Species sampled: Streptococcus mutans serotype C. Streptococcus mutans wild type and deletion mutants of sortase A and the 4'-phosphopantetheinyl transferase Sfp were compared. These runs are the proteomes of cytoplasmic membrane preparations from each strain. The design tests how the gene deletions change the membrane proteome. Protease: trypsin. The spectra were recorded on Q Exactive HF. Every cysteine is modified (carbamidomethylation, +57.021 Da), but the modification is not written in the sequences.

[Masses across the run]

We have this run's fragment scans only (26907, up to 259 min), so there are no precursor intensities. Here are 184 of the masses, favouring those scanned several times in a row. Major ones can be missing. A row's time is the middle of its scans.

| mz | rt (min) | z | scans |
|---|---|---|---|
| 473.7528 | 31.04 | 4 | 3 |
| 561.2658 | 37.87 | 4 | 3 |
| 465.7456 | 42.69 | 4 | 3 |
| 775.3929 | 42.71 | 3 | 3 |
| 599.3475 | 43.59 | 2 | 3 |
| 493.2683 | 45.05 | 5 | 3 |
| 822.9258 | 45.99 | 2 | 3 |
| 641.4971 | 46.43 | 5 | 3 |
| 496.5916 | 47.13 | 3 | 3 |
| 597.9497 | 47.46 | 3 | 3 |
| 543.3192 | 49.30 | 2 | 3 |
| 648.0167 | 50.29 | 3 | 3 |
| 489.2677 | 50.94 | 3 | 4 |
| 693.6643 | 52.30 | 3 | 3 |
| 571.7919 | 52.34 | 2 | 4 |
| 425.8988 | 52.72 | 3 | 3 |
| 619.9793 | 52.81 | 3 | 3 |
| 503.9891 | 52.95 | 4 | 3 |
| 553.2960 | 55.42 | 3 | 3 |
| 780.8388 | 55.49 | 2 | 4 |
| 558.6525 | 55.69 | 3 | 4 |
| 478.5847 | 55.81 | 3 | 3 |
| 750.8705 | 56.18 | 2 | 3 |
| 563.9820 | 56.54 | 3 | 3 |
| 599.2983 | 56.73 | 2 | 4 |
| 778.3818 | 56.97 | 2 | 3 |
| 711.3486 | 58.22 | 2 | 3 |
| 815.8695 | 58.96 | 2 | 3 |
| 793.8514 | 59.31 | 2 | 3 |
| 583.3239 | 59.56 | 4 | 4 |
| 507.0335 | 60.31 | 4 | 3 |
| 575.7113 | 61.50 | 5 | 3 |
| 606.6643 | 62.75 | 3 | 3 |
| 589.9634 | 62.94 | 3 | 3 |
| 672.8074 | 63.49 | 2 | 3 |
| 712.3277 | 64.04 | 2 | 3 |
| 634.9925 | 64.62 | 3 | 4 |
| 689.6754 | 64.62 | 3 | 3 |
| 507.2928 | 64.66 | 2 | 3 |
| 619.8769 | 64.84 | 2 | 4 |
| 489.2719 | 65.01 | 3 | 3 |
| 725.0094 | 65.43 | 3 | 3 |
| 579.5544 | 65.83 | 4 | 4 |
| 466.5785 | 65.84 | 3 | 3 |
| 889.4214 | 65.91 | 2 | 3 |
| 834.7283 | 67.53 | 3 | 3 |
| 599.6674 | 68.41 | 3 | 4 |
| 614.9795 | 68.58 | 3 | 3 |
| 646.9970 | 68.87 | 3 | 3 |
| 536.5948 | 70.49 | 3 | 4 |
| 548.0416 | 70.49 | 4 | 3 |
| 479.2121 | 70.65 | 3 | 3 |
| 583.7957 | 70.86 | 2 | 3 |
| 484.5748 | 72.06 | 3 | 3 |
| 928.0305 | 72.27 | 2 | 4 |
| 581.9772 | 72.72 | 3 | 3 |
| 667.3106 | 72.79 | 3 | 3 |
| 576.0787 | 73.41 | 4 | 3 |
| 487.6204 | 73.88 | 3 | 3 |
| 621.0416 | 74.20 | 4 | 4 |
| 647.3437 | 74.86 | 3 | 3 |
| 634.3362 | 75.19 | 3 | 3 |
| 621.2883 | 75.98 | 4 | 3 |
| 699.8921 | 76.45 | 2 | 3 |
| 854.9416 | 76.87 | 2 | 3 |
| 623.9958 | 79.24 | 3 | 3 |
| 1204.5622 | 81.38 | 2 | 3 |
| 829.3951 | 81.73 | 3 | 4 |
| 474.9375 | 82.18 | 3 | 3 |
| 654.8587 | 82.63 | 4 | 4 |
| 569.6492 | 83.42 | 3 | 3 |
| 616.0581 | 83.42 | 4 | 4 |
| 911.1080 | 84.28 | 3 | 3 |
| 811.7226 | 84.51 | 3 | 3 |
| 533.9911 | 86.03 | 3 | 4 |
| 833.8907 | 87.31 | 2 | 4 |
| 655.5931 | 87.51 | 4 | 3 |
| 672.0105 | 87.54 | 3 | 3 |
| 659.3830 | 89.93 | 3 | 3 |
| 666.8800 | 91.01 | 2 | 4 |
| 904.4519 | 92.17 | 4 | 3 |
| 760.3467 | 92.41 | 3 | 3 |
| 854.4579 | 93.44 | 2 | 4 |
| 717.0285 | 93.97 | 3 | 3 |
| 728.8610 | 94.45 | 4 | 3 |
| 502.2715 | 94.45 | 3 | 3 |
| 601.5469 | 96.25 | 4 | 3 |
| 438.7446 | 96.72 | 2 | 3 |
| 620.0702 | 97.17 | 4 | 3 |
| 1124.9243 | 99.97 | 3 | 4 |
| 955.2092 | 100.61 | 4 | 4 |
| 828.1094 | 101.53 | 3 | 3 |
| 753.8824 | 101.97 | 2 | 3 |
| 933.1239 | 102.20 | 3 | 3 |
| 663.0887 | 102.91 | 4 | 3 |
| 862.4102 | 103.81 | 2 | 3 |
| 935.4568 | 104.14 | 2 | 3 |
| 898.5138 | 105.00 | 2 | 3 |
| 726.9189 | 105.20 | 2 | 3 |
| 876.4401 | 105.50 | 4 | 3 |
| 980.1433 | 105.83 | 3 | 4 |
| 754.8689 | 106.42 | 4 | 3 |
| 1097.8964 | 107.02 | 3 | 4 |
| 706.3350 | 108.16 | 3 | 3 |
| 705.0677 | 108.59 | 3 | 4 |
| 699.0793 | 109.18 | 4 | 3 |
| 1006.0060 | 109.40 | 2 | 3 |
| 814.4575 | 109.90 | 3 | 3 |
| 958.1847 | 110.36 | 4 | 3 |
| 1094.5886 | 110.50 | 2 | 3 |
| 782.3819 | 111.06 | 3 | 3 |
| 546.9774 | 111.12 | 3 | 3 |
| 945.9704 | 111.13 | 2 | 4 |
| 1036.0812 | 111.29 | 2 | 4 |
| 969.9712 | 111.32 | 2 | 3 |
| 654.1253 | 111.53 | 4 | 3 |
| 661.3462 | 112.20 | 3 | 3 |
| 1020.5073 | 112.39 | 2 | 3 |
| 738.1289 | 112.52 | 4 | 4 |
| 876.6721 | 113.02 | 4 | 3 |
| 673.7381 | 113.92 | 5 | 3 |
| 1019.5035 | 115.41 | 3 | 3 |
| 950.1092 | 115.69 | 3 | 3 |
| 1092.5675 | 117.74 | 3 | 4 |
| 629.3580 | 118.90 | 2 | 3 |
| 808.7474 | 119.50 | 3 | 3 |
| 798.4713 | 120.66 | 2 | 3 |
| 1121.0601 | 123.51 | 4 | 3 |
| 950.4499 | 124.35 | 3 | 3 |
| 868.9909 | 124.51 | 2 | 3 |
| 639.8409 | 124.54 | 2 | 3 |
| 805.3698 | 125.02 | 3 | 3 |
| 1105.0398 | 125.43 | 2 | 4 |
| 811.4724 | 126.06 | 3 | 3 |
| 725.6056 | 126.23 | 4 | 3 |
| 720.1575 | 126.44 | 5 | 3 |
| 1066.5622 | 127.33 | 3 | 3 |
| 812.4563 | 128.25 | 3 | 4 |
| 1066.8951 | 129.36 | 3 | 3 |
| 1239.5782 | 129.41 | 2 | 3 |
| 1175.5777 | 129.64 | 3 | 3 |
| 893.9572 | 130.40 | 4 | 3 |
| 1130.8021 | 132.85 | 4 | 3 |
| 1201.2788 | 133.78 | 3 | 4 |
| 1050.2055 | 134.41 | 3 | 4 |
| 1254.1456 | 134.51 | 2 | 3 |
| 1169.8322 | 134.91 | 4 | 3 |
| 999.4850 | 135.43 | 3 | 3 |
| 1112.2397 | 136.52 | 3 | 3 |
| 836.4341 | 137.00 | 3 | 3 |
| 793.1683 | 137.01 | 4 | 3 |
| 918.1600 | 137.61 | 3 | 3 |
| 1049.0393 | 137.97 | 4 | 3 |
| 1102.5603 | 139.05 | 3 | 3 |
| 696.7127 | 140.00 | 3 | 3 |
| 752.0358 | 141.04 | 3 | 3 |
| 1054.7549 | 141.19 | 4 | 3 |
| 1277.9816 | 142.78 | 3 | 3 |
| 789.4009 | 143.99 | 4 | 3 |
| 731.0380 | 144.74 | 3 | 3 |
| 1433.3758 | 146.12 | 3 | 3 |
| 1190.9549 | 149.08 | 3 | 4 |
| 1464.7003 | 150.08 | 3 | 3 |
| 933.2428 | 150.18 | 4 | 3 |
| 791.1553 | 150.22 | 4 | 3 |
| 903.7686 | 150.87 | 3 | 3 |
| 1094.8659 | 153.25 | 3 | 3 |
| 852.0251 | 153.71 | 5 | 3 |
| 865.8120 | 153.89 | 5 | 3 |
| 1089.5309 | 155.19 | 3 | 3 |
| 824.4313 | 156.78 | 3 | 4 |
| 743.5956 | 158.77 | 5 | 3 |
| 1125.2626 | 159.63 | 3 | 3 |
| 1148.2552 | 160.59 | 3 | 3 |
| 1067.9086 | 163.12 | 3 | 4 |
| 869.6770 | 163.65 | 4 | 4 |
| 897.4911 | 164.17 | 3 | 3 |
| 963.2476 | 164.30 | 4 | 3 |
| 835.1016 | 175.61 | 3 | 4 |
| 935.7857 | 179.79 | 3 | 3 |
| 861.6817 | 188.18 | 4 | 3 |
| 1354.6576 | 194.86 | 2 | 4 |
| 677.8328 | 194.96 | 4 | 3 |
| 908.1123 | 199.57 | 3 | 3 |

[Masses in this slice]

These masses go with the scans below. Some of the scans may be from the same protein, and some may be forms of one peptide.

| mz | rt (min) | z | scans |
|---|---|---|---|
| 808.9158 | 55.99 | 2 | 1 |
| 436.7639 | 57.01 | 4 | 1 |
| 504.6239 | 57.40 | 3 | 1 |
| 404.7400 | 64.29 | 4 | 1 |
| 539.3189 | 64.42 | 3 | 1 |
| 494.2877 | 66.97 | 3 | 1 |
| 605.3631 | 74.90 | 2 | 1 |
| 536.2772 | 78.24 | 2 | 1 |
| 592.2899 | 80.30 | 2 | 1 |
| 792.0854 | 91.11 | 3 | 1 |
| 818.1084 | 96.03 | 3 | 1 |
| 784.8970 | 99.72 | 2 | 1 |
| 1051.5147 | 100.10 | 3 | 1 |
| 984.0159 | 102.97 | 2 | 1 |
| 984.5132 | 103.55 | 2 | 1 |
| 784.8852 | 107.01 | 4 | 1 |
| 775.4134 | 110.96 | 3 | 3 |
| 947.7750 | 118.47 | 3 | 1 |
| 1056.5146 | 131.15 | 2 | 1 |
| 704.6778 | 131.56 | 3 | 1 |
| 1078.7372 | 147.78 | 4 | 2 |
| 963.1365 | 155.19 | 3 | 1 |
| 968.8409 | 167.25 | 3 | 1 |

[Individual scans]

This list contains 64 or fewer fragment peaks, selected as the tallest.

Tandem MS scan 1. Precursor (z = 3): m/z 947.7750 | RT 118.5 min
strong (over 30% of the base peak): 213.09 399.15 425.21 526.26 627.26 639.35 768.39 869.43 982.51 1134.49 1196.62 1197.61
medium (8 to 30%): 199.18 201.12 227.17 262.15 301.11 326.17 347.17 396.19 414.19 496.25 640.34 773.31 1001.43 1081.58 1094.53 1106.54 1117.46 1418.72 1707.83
Interpreted peaks:
| m/z | ion |
|---|---|
| 869.43 | y7 |
| 1196.62 | y10 |
| 982.51 | y8 |
| 627.26 | int PGEDID |
| 399.15 | int PGED |
| 526.26 | y4 |
| 768.39 | y6 |
| 1134.49 | b11 |
| 425.21 | y3 |
| 639.35 | y5 |
| 1081.58 | y9 |
| 1707.83 | y15 |
| 414.19 | b4 |
| 262.15 | y2 |
| 301.11 | b3 |
| 1117.46 | b11-NH3 |
| 396.19 | b4-H2O |
Rank 1: ENGLVCSPGGYPGEDIDVLTELTYSR
Probability correct: 90%
From: Xaa-Pro dipeptidyl-peptidase (pepX, Q8DVS2)

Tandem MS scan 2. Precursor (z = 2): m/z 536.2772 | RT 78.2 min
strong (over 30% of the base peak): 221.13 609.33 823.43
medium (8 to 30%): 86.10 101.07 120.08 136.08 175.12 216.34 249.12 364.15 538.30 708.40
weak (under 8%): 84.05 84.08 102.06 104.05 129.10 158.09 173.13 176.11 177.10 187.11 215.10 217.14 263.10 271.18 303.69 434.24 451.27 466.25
Interpreted peaks:
| m/z | ion |
|---|---|
| 221.13 | a2 |
| 823.43 | y7 |
| 609.33 | y5 |
| 708.40 | y6 |
| 86.10 | immonium L/I |
| 364.15 | b3 |
| 120.08 | immonium F |
| 538.30 | y4 |
| 249.12 | b2 |
| 136.08 | immonium Y |
| 175.12 | y1 |
| 187.11 | int DV-CO |
| 263.10 | int FD |
| 451.27 | y3 |
| 158.09 | y1-NH3 |
| 271.18 | y2-NH3 |
| 434.24 | y3-NH3 |
| 215.10 | int DV |
Rank 1: TFDVASYLR
Probability correct: 99%
From: Cyclic-di-AMP phosphodiesterase (IGS65_007480, A0AAX1K1C2)

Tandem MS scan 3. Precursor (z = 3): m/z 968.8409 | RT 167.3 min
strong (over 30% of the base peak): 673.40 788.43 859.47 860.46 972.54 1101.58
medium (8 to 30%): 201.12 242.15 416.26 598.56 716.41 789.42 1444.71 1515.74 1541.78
Interpreted peaks:
| m/z | ion |
|---|---|
| 859.47 | y9 |
| 972.54 | y10 |
| 673.40 | y7 |
| 788.43 | y8 |
| 1101.58 | y11 |
| 1515.74 | y15 |
| 1444.71 | y14 |
| 201.12 | int SL |
| 416.26 | y4 |
| 242.15 | b2 |
Rank 1: LQLEANDLVFFVADDLEIAN[Deamidated]GSLGALR
Probability correct: 90%
From: Aspartate--tRNA ligase 2 (aspS2, Q8DRV9)

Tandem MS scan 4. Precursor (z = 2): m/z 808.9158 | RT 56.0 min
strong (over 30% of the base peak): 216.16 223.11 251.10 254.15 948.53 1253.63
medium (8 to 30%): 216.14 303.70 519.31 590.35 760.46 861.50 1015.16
Interpreted peaks:
| m/z | ion |
|---|---|
| 223.11 | a2 |
| 251.10 | b2 |
| 948.53 | y10 |
| 1253.63 | y13 |
| 760.46 | y8 |
| 861.50 | y9 |
| 590.35 | y6 |
| 519.31 | y5 |
Rank 1: SYLGTM[Oxidation]STGLATTGIK
Probability correct: 90%
From: Xaa-Pro dipeptidyl-peptidase (pepX, Q8DVS2)

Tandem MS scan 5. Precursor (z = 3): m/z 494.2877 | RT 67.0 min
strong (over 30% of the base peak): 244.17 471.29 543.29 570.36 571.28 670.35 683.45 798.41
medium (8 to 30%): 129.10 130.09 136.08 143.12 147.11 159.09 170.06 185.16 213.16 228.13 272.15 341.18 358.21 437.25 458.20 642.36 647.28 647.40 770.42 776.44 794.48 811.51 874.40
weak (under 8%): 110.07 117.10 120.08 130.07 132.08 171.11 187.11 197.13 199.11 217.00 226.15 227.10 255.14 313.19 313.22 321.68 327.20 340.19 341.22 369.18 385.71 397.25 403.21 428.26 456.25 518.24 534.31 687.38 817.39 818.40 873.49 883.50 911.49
Interpreted peaks:
| m/z | ion |
|---|---|
| 571.28 | b5 |
| 244.17 | y2 |
| 670.35 | b6 |
| 543.29 | a5 |
| 683.45 | y6 |
| 570.36 | y5 |
| 798.41 | b7 |
| 471.29 | y4 |
| 358.21 | y3 |
| 642.36 | a6 |
| 458.20 | b4 |
| 228.13 | int VQ |
| 147.11 | y1 |
| 794.48 | y7-NH3 |
| 129.10 | y1-H2O |
| 341.18 | y3-NH3 |
| 143.12 | int GI-CO |
| 213.16 | int IV |
| 185.16 | int IV-CO |
| 130.09 | y1-NH3 |
| 811.51 | y7 |
| 770.42 | a7 |
| 226.15 | y2-H2O |
| 883.50 | a8 |
| 911.49 | b8 |
| 171.11 | int GI |
| 327.20 | int VIN |
| 456.25 | b8 2+ |
| 341.22 | int IVQ |
Rank 1: DREGIVQLVINPK
Probability correct: 99%
From: Aspartate--tRNA ligase 2 (aspS2, Q8DRV9)

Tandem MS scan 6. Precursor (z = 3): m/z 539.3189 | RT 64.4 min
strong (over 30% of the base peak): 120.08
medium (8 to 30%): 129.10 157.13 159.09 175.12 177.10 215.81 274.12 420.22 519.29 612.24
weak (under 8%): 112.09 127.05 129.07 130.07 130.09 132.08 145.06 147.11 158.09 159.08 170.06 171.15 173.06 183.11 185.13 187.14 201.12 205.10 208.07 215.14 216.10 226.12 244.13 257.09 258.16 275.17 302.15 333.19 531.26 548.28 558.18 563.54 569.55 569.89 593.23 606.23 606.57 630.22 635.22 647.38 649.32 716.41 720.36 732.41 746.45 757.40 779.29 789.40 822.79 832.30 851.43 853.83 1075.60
Interpreted peaks:
| m/z | ion |
|---|---|
| 120.08 | immonium F |
| 129.10 | y1-H2O |
| 519.29 | y5 |
| 157.13 | a2 |
| 177.10 | int FG-CO |
| 129.07 | int GA |
| 647.38 | y6 |
| 205.10 | int FG |
| 757.40 | b7 |
| 201.12 | y2-NH3 |
| 147.11 | y1 |
| 716.41 | y13 2+ |
| 746.45 | y7 |
| 244.13 | int DK |
| 187.14 | int LT-CO |
| 185.13 | b2 |
| 275.17 | y3 |
| 302.15 | int PFG |
| 215.14 | int LT |
| 130.09 | y1-NH3 |
Rank 1: AIDKLTDIVKPFGAK
Probability correct: 99%
From: Aspartate--tRNA ligase 2 (aspS2, Q8DRV9)

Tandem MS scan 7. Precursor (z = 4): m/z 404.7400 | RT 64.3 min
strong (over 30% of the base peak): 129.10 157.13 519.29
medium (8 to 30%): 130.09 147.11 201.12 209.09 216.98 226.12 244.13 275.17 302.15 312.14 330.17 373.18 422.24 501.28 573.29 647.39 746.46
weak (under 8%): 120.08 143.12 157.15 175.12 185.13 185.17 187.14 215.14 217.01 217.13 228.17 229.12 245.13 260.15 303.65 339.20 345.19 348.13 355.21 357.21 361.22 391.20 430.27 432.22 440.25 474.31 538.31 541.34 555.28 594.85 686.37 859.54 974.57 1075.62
The same neutral mass as scan 6, at another charge and at about the same time. Recurring here: scan 6's b2, y1, y3, y5, y6 and y7.
Interpreted peaks:
| m/z | ion |
|---|---|
| 129.10 | y1-H2O |
| 157.13 | a2 |
| 519.29 | y5 |
| 647.39 | y6 |
| 130.09 | y1-NH3 |
| 746.46 | y7 |
| 422.24 | y4 |
| 330.17 | int LTD |
| 147.11 | y1 |
| 373.18 | int PFGA |
| 275.17 | y3 |
| 201.12 | y2-NH3 |
| 244.13 | int DK |
| 302.15 | int PFG |
| 217.13 | int PF-CO |
| 187.14 | int LT-CO |
| 185.13 | b2 |
| 357.21 | int IDK |
| 974.57 | y9 |
| 594.85 | y11 2+ |
| 538.31 | y10 2+ |
| 229.12 | int ID |
| 245.13 | int PF |
| 1075.62 | y10 |
| 228.17 | int VK |
| 120.08 | immonium F |
| 430.27 | y8 2+ |
| 859.54 | y8 |
| 215.14 | int LT |
| 541.34 | b5 |
| 260.15 | y5 2+ |
Rank 1: AIDKLTDIVKPFGAK
Probability correct: 99%
From: Aspartate--tRNA ligase 2 (aspS2, Q8DRV9)

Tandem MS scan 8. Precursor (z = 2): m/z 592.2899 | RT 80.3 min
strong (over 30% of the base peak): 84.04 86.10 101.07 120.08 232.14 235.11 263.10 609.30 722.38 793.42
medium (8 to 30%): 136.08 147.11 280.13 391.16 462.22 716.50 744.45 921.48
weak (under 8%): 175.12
Interpreted peaks:
| m/z | ion |
|---|---|
| 609.30 | y5 |
| 793.42 | y7 |
| 235.11 | a2 |
| 101.07 | immonium Q |
| 722.38 | y6 |
| 86.10 | immonium L/I |
| 120.08 | immonium F |
| 232.14 | y2 |
| 84.04 | immonium E-H2O |
| 263.10 | b2 |
| 391.16 | b3 |
| 921.48 | y8 |
| 175.12 | y1 |
Rank 1: DFQAIFTEGR
Probability correct: 99%
From: Ribonuclease P protein component (rnpA, Q8DVX4)

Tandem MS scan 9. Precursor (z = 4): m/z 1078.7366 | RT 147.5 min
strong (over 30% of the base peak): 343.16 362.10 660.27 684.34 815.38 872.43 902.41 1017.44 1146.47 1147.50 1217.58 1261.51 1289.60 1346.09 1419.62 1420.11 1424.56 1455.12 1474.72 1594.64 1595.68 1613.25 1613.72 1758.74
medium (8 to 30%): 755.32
Interpreted peaks:
| m/z | ion |
|---|---|
| 902.41 | y8 |
| 1424.56 | y12 |
| 1261.51 | y11 |
| 1419.62 | y25 2+ |
| 343.16 | b3 |
| 1146.47 | y10 |
| 1346.09 | y24 2+ |
| 660.27 | b6 |
| 1613.25 | y29 2+ |
| 684.34 | y6 |
| 362.10 | int DMD |
| 815.38 | y7 |
| 1017.44 | y9 |
Rank 1: NLDMDALGASVGMQAFANNIIEHAAYAVYDEDSMSHDVAR
Probability correct: 90%
From: Cyclic-di-AMP phosphodiesterase (IGS65_007480, A0AAX1K1C2)

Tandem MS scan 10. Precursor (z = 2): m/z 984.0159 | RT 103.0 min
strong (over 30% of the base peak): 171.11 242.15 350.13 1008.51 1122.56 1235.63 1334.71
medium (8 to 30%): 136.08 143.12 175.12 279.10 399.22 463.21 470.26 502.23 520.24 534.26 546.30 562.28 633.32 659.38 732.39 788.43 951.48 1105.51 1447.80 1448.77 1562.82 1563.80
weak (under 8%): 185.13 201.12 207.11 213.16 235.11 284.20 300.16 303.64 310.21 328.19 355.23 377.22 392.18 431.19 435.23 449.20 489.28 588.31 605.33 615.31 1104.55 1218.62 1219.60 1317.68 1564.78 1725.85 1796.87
Interpreted peaks:
| m/z | ion |
|---|---|
| 1235.63 | y12 |
| 1122.56 | y11 |
| 1334.71 | y13 |
| 1008.51 | y10 |
| 350.13 | int AYD |
| 171.11 | b2 |
| 242.15 | b3 |
| 633.32 | b6 |
| 520.24 | b5 |
| 1562.82 | y15 |
| 546.30 | y6 |
| 659.38 | y7 |
| 1447.80 | y14 |
| 136.08 | immonium Y |
| 788.43 | y8 |
| 143.12 | a2 |
| 951.48 | y9 |
| 502.23 | b5-H2O |
| 1105.51 | y11-NH3 |
| 175.12 | y1 |
| 279.10 | int YD |
| 732.39 | b7 |
| 463.21 | int AYDI |
| 449.20 | int VAYD |
| 207.11 | int AY-CO |
| 605.33 | a6 |
| 392.18 | int YDI |
| 1317.68 | y13-NH3 |
| 1104.55 | y11-H2O |
| 1218.62 | y12-NH3 |
| 489.28 | y5 |
| 235.11 | int AY |
| 300.16 | int ELG |
| 328.19 | int DIV |
| 615.31 | b6-H2O |
| 201.12 | int SL |
| 213.16 | int IV |
Rank 1: AVAYDIVLNGYELGGGSLR
Probability correct: 99%
From: Aspartate--tRNA ligase 2 (aspS2, Q8DRV9)

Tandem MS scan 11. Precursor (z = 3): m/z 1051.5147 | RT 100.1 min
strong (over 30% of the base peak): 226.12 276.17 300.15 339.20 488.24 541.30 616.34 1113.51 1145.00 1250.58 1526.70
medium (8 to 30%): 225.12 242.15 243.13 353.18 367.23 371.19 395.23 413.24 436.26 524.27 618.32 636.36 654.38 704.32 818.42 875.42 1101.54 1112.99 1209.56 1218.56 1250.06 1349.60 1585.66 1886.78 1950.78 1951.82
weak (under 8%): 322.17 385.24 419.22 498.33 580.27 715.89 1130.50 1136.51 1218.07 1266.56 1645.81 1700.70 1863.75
Interpreted peaks:
| m/z | ion |
|---|---|
| 276.17 | y2 |
| 300.15 | b3 |
| 616.34 | y5 |
| 488.24 | y4 |
| 226.12 | int PQ |
| 1145.00 | y20 2+ |
| 339.20 | int QLP |
| 541.30 | b5 |
| 242.15 | int LQ |
| 1250.06 | y22 2+ |
| 413.24 | b4 |
| 353.18 | int ELQ-H2O |
| 1950.78 | y17 |
| 654.38 | b6 |
| 395.23 | b4-H2O |
| 371.19 | int ELQ |
| 524.27 | b5-NH3 |
| 225.12 | int IE-H2O |
| 704.32 | int PQISYD |
| 1585.66 | y14 |
| 243.13 | int IE |
| 875.42 | y8 |
| 636.36 | b6-H2O |
| 1349.60 | y12-CH4SO |
| 1266.56 | y11 |
| 1863.75 | y16 |
| 1700.70 | y15 |
| 1218.07 | y22-CH4SO 2+ |
| 385.24 | a4 |
| 1136.51 | y20-NH3 2+ |
Rank 1: GIELQLPLPQISYDTAM[Oxidation]NNYGSDKPDTR
Probability correct: 90%
From: Aspartate--tRNA ligase 2 (aspS2, Q8DRV9)

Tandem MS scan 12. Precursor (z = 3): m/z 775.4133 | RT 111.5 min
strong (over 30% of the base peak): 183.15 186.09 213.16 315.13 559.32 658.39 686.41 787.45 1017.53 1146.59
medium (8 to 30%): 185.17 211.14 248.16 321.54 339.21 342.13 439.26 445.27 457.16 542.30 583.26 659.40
Interpreted peaks:
| m/z | ion |
|---|---|
| 315.13 | b3 |
| 658.39 | y6 |
| 183.15 | int LP-CO |
| 186.09 | b2 |
| 1017.53 | y9 |
| 559.32 | y5 |
| 213.16 | int LV |
| 1146.59 | y10 |
| 211.14 | int LP |
| 445.27 | y4 |
| 542.30 | y5-NH3 |
| 339.21 | int PIQ |
| 185.17 | int LV-CO |
| 439.26 | int IDLP |
Rank 1: ANEIAIDLPIQEDMLVNGQIK
Probability correct: 90%
From: Xaa-Pro dipeptidyl-peptidase (pepX, Q8DVS2)

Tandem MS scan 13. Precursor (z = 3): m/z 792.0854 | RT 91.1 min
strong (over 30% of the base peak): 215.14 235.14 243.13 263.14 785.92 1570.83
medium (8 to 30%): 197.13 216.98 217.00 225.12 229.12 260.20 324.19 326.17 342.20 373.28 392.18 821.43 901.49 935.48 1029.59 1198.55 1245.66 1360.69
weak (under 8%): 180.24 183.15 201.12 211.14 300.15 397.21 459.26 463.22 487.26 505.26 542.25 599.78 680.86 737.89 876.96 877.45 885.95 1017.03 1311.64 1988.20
Interpreted peaks:
| m/z | ion |
|---|---|
| 215.14 | a2 |
| 243.13 | b2 |
| 235.14 | int VY-CO |
| 263.14 | int VY |
| 785.92 | y14 2+ |
| 1570.83 | y14 |
| 821.43 | y15 2+ |
| 342.20 | b3 |
| 324.19 | b3-H2O |
| 392.18 | int YVE |
| 225.12 | b2-H2O |
| 229.12 | int VE |
| 1360.69 | y12 |
| 935.48 | y17 2+ |
| 326.17 | int PLD |
| 1029.59 | y9 |
| 260.20 | y2 |
| 373.28 | y3 |
| 901.49 | y8 |
| 1245.66 | y11 |
| 1017.03 | y18 2+ |
| 885.95 | y16 2+ |
| 877.45 | y16-NH3 2+ |
| 300.15 | int VEA |
| 680.86 | y12 2+ |
| 542.25 | int PLDTD |
| 463.22 | int YVEA |
| 183.15 | int PL-CO |
| 505.26 | b4 |
| 201.12 | int VE-CO |
| 487.26 | b4-H2O |
| 876.96 | y16-H2O 2+ |
| 397.21 | int VEAP |
| 211.14 | int PL |
Rank 1: EIVYVEAPLDTDKDGQLDLIK
Probability correct: 99%
From: Xaa-Pro dipeptidyl-peptidase (pepX, Q8DVS2)

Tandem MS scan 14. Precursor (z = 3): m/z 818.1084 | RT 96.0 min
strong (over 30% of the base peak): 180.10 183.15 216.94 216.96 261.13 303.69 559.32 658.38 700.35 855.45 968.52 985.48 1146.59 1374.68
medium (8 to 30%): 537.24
Compared with scan 12, this peptide measures about 128.09 Da heavier. The peaks in common include that scan's y5, y6 and y10.
Interpreted peaks:
| m/z | ion |
|---|---|
| 968.52 | b9 |
| 855.45 | b8 |
| 1146.59 | y10 |
| 658.38 | y6 |
| 559.32 | y5 |
Rank 1: KANEIAIDLPIQEDMLVNGQIK
Probability correct: 60%
From: Xaa-Pro dipeptidyl-peptidase (pepX, Q8DVS2), if the peptide is right

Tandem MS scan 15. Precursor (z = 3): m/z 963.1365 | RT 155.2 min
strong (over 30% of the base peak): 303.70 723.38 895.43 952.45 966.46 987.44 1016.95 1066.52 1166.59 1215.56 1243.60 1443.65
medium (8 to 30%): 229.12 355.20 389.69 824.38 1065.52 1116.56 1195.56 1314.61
Interpreted peaks: none made
Rank 1: no confident match

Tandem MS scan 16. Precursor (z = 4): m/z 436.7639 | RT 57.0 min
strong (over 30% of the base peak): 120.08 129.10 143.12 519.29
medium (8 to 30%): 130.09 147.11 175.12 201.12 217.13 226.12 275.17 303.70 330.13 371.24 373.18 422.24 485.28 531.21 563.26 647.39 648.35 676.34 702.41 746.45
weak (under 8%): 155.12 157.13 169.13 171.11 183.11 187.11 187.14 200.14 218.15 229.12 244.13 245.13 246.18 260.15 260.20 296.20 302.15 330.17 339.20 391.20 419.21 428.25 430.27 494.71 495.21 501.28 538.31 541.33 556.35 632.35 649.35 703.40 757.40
Against scan 6, the neutral mass is about 128.09 Da heavier. Recurring here: that scan's y1, y3, y5, y6 and y7.
Interpreted peaks:
| m/z | ion |
|---|---|
| 129.10 | y1-H2O |
| 519.29 | y5 |
| 120.08 | immonium F |
| 147.11 | y1 |
| 275.17 | y3 |
| 647.39 | y6 |
| 130.09 | y1-NH3 |
| 422.24 | y4 |
| 746.45 | y7 |
| 201.12 | y2-NH3 |
| 373.18 | int PFGA |
| 183.11 | b2-NH3 |
| 302.15 | int PFG |
| 260.15 | y5 2+ |
| 428.25 | b4 |
| 330.17 | int LTD |
| 556.35 | b5 |
| 200.14 | b2 |
| 218.15 | y2 |
| 538.31 | y10 2+ |
| 296.20 | b3-NH3 |
Rank 1: KAIDKLTDIVKPFGAK
Probability correct: 99%
From: Aspartate--tRNA ligase 2 (aspS2, Q8DRV9)

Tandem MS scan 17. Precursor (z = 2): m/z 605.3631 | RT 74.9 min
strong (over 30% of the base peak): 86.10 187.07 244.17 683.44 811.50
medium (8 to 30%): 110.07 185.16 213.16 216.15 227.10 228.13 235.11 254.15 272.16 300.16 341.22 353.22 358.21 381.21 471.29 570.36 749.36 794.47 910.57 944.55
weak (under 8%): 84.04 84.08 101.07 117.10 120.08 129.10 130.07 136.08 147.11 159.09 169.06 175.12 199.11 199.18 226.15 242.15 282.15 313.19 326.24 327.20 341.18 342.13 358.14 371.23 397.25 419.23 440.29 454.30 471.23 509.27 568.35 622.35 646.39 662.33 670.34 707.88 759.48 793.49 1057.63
Against scan 5, the neutral mass is about 271.13 Da lighter. Shared peaks include that scan's y1, y2, y3, y4, y5, y6 and y7. Moved by the same mass: that scan's b4 to 187.07 (b2 here), b5 to 300.16 (b3 here).
Interpreted peaks:
| m/z | ion |
|---|---|
| 86.10 | immonium L/I |
| 683.44 | y6 |
| 244.17 | y2 |
| 811.50 | y7 |
| 187.07 | b2 |
| 300.16 | b3 |
| 358.21 | y3 |
| 570.36 | y5 |
| 471.29 | y4 |
| 185.16 | int IV-CO |
| 910.57 | y8 |
| 228.13 | int VQ |
| 794.47 | y7-NH3 |
| 213.16 | int IV |
| 341.22 | int IVQ |
| 381.21 | b4-H2O |
| 272.16 | a3 |
| 147.11 | y1 |
| 282.15 | b3-H2O |
| 84.08 | immonium K-NH3 |
| 440.29 | int VQLV |
| 341.18 | y3-NH3 |
| 169.06 | b2-H2O |
| 129.10 | y1-H2O |
| 226.15 | y2-H2O |
| 509.27 | b5-H2O |
| 101.07 | immonium Q |
| 622.35 | b6-H2O |
| 84.04 | immonium E-H2O |
| 242.15 | int QL |
| 454.30 | int IVQL |
| 326.24 | int LVI |
Rank 1: EGIVQLVINPK
Probability correct: 99%
From: Aspartate--tRNA ligase 2 (aspS2, Q8DRV9)

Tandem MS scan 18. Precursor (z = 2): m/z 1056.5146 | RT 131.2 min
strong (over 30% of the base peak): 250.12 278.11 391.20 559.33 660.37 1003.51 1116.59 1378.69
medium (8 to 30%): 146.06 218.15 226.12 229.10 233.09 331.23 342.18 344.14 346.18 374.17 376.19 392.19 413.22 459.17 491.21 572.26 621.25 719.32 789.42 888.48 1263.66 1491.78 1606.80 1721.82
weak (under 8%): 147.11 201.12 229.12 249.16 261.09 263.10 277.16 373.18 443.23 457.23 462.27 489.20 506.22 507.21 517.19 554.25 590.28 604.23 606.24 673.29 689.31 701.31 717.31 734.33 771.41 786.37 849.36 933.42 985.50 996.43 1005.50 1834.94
Interpreted peaks:
| m/z | ion |
|---|---|
| 250.12 | a2 |
| 559.33 | y5 |
| 1003.51 | y9 |
| 278.11 | b2 |
| 391.20 | b3 |
| 1378.69 | y12 |
| 1116.59 | y10 |
| 660.37 | y6 |
| 1263.66 | y11 |
| 344.14 | int LDD |
| 789.42 | y7 |
| 888.48 | y8 |
| 342.18 | int PML |
| 1721.82 | y15 |
| 331.23 | y3 |
| 218.15 | y2 |
| 413.22 | int PMLA |
| 621.25 | b5 |
| 459.17 | int DDLD |
| 491.21 | int DLDF |
| 1606.80 | y14 |
| 1491.78 | y13 |
| 376.19 | int LDF |
| 374.17 | b3-NH3 |
| 507.21 | int YLDD |
| 506.22 | b4 |
| 373.18 | b3-H2O |
| 147.11 | y1 |
| 849.36 | b7 |
| 771.41 | y7-H2O |
| 201.12 | y2-NH3 |
| 462.27 | y4 |
| 263.10 | int DF |
| 604.23 | b5-NH3 |
| 261.09 | b2-NH3 |
| 457.23 | int LDDL |
| 229.12 | int LD |
| 985.50 | y9-H2O |
| 249.16 | int YL-CO |
| 489.20 | b4-NH3 |
| 996.43 | b8 |
| 443.23 | int TPML |
| 717.31 | b6-NH3 |
| 277.16 | int YL |
| 734.33 | b6 |
Rank 1: NYLDDLDFIDVETPMLAK
Probability correct: 99%
From: Aspartate--tRNA ligase 2 (aspS2, Q8DRV9)

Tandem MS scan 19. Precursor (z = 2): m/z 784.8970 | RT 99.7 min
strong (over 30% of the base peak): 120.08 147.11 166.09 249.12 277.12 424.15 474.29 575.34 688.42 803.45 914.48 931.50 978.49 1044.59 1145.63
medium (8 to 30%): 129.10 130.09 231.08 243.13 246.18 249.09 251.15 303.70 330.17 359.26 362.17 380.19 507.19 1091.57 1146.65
Interpreted peaks:
| m/z | ion |
|---|---|
| 120.08 | immonium F |
| 249.12 | a2 |
| 931.50 | y8 |
| 803.45 | y7 |
| 1044.59 | y9 |
| 914.48 | y8-NH3 |
| 575.34 | y5 |
| 1145.63 | y10 |
| 424.15 | b3 |
| 688.42 | y6 |
| 277.12 | b2 |
| 147.11 | y1 |
| 474.29 | y4 |
| 130.09 | y1-NH3 |
| 129.10 | y1-H2O |
| 507.19 | b4-H2O |
| 359.26 | y3 |
| 362.17 | int M[Oxidation]TL |
| 330.17 | int DLT |
| 246.18 | y2 |
Rank 1: FEM[Oxidation]TLQDLTDLVK
Probability correct: 99%
From: Aspartate--tRNA ligase 2 (aspS2, Q8DRV9)

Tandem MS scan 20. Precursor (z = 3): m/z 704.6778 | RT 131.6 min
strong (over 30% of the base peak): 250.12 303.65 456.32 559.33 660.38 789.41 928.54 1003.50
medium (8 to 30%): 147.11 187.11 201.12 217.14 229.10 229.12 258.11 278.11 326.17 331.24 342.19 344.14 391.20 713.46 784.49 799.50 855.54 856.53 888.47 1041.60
Same neutral mass as scan 18, in a different charge state and at about the same time. Recurring here: scan 18's b3, y1, y3, y5, y6, y7, y8 and y9.
Interpreted peaks:
| m/z | ion |
|---|---|
| 559.33 | y5 |
| 1003.50 | y9 |
| 789.41 | y7 |
| 250.12 | a2 |
| 660.38 | y6 |
| 278.11 | b2 |
| 391.20 | b3 |
| 888.47 | y8 |
| 344.14 | int LDD |
| 342.19 | int PML |
| 229.12 | int LD |
| 201.12 | y2-NH3 |
| 147.11 | y1 |
| 331.24 | y3 |
Rank 1: NYLDDLDFIDVETPMLAK
Probability correct: 99%
From: Aspartate--tRNA ligase 2 (aspS2, Q8DRV9)

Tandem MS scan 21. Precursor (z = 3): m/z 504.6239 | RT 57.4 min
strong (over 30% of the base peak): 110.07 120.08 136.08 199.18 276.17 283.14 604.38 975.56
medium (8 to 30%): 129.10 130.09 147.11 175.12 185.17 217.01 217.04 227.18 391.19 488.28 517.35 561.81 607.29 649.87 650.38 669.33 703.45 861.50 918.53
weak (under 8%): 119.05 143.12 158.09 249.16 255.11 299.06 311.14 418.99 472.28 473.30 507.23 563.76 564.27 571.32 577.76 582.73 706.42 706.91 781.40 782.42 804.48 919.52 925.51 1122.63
Interpreted peaks:
| m/z | ion |
|---|---|
| 136.08 | immonium Y |
| 199.18 | a2 |
| 975.56 | y10 |
| 120.08 | immonium F |
| 604.38 | y5 |
| 283.14 | int YF-CO |
| 175.12 | y1 |
| 703.45 | y6 |
| 561.81 | y11 2+ |
| 227.18 | b2 |
| 488.28 | y10 2+ |
| 918.53 | y9 |
| 861.50 | y8 |
| 517.35 | y4 |
| 311.14 | int YF |
| 1122.63 | y11 |
| 158.09 | y1-NH3 |
Rank 1: LLYFGGGTVSTIKR
Probability correct: 99%
From: Cyclic-di-AMP phosphodiesterase (IGS65_007480, A0AAX1K1C2)

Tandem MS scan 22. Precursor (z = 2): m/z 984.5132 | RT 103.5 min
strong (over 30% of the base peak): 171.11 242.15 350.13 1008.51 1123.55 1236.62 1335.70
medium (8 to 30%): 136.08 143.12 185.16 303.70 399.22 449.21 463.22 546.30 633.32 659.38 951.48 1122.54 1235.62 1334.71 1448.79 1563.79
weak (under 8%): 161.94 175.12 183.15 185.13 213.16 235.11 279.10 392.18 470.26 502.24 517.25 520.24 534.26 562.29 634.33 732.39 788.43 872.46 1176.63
Compared with scan 10, the neutral mass is about 0.99 Da heavier. The peaks in common include that scan's b6, b7, y1, y6, y7, y8, y9 and y10. Moved by the same mass: scan 10's y11 to 1123.55, y12 to 1236.62, y13 to 1335.70, y14 to 1448.79, y15 to 1563.79.
Interpreted peaks:
| m/z | ion |
|---|---|
| 1236.62 | y12 |
| 1123.55 | y11 |
| 1335.70 | y13 |
| 1008.51 | y10 |
| 171.11 | b2 |
| 350.13 | int AYD |
| 242.15 | b3 |
| 1563.79 | y15 |
| 143.12 | a2 |
| 136.08 | immonium Y |
| 633.32 | b6 |
| 546.30 | y6 |
| 185.16 | int IV-CO |
| 951.48 | y9 |
| 659.38 | y7 |
| 1448.79 | y14 |
| 449.21 | int VAYD |
| 463.22 | int AYDI |
| 520.24 | b5 |
| 175.12 | y1 |
| 502.24 | b5-H2O |
| 732.39 | b7 |
| 235.11 | int AY |
| 788.43 | y8 |
| 392.18 | int YDI |
| 213.16 | int IV |
Rank 1: AVAYDIVLN[Deamidated]GYELGGGSLR
Probability correct: 99%
From: Aspartate--tRNA ligase 2 (aspS2, Q8DRV9)

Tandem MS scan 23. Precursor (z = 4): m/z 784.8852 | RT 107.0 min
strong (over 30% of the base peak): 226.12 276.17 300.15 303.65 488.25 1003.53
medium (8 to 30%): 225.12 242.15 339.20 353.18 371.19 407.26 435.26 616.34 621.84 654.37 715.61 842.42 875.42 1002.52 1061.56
Relative to scan 11, the neutral mass is about 16.01 Da lighter. Shared peaks include that scan's b3, b6, y2, y4, y5 and y8.
Interpreted peaks:
| m/z | ion |
|---|---|
| 276.17 | y2 |
| 226.12 | int PQ |
| 488.25 | y4 |
| 300.15 | b3 |
| 875.42 | y8 |
| 616.34 | y5 |
| 339.20 | int QLP |
| 353.18 | int ELQ-H2O |
| 242.15 | int LQ |
| 654.37 | b6 |
| 371.19 | int ELQ |
Rank 1: GIELQLPLPQISYDTAMNNYGSDKPDTR
Probability correct: 60%
From: Aspartate--tRNA ligase 2 (aspS2, Q8DRV9), if the peptide is right

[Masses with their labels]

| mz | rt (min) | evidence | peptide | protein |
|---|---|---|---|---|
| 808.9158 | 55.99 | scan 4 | SYLGTM[Oxidation]STGLATTGIK | pepX |
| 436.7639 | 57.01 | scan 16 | KAIDKLTDIVKPFGAK | aspS2 |
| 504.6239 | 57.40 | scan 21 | LLYFGGGTVSTIKR | Cyclic-di-AMP phosphodiesterase (A0AAX1K1C2) |
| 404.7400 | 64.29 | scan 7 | AIDKLTDIVKPFGAK | aspS2 |
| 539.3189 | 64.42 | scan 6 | AIDKLTDIVKPFGAK | aspS2 |
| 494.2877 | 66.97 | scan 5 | DREGIVQLVINPK | aspS2 |
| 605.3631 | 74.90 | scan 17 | EGIVQLVINPK | aspS2 |
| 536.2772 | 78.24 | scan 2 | TFDVASYLR | Cyclic-di-AMP phosphodiesterase (A0AAX1K1C2) |
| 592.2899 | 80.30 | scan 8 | DFQAIFTEGR | rnpA |
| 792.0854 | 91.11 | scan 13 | EIVYVEAPLDTDKDGQLDLIK | pepX |
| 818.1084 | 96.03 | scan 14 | KANEIAIDLPIQEDMLVNGQIK (uncertain) | pepX, if the peptide is right |
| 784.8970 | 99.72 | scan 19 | FEM[Oxidation]TLQDLTDLVK | aspS2 |
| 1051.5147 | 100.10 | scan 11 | GIELQLPLPQISYDTAM[Oxidation]NNYGSDKPDTR | aspS2 |
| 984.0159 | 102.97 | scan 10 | AVAYDIVLNGYELGGGSLR | aspS2 |
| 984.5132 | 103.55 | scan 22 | AVAYDIVLN[Deamidated]GYELGGGSLR | aspS2 |
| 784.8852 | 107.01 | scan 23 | GIELQLPLPQISYDTAMNNYGSDKPDTR (uncertain) | aspS2, if the peptide is right |
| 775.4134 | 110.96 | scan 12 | ANEIAIDLPIQEDMLVNGQIK | pepX |
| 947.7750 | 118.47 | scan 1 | ENGLVCSPGGYPGEDIDVLTELTYSR | pepX |
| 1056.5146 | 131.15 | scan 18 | NYLDDLDFIDVETPMLAK | aspS2 |
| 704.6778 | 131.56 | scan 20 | NYLDDLDFIDVETPMLAK | aspS2 |
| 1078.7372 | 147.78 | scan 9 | NLDMDALGASVGMQAFANNIIEHAAYAVYDEDSMSHDVAR | Cyclic-di-AMP phosphodiesterase (A0AAX1K1C2) |
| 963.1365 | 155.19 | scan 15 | unassigned | - |
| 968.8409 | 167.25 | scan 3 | LQLEANDLVFFVADDLEIAN[Deamidated]GSLGALR | aspS2 |

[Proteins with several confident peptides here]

- Scans 1, 4, 12 and 13: 4 peptides of Xaa-Pro dipeptidyl-peptidase (pepX, Q8DVS2). These scans cover residues 171-191, 349-364, 384-409 and 596-616 of its 758 residues. Scan 14 may belong here too.
- Scans 2, 9 and 21: 3 peptides of Cyclic-di-AMP phosphodiesterase (IGS65_007480, A0AAX1K1C2). These scans cover residues 306-319, 348-387 and 511-519 of its 657 residues.
- Scans 3, 5, 6, 7, 10, 11, 16, 17, 18, 19, 20 and 22: 9 peptides of Aspartate--tRNA ligase 2 (aspS2, Q8DRV9). These scans cover residues 41-53, 153-170, 264-304, 332-347, 378-404 and 466-484 of its 589 residues. Scan 23 may belong here too.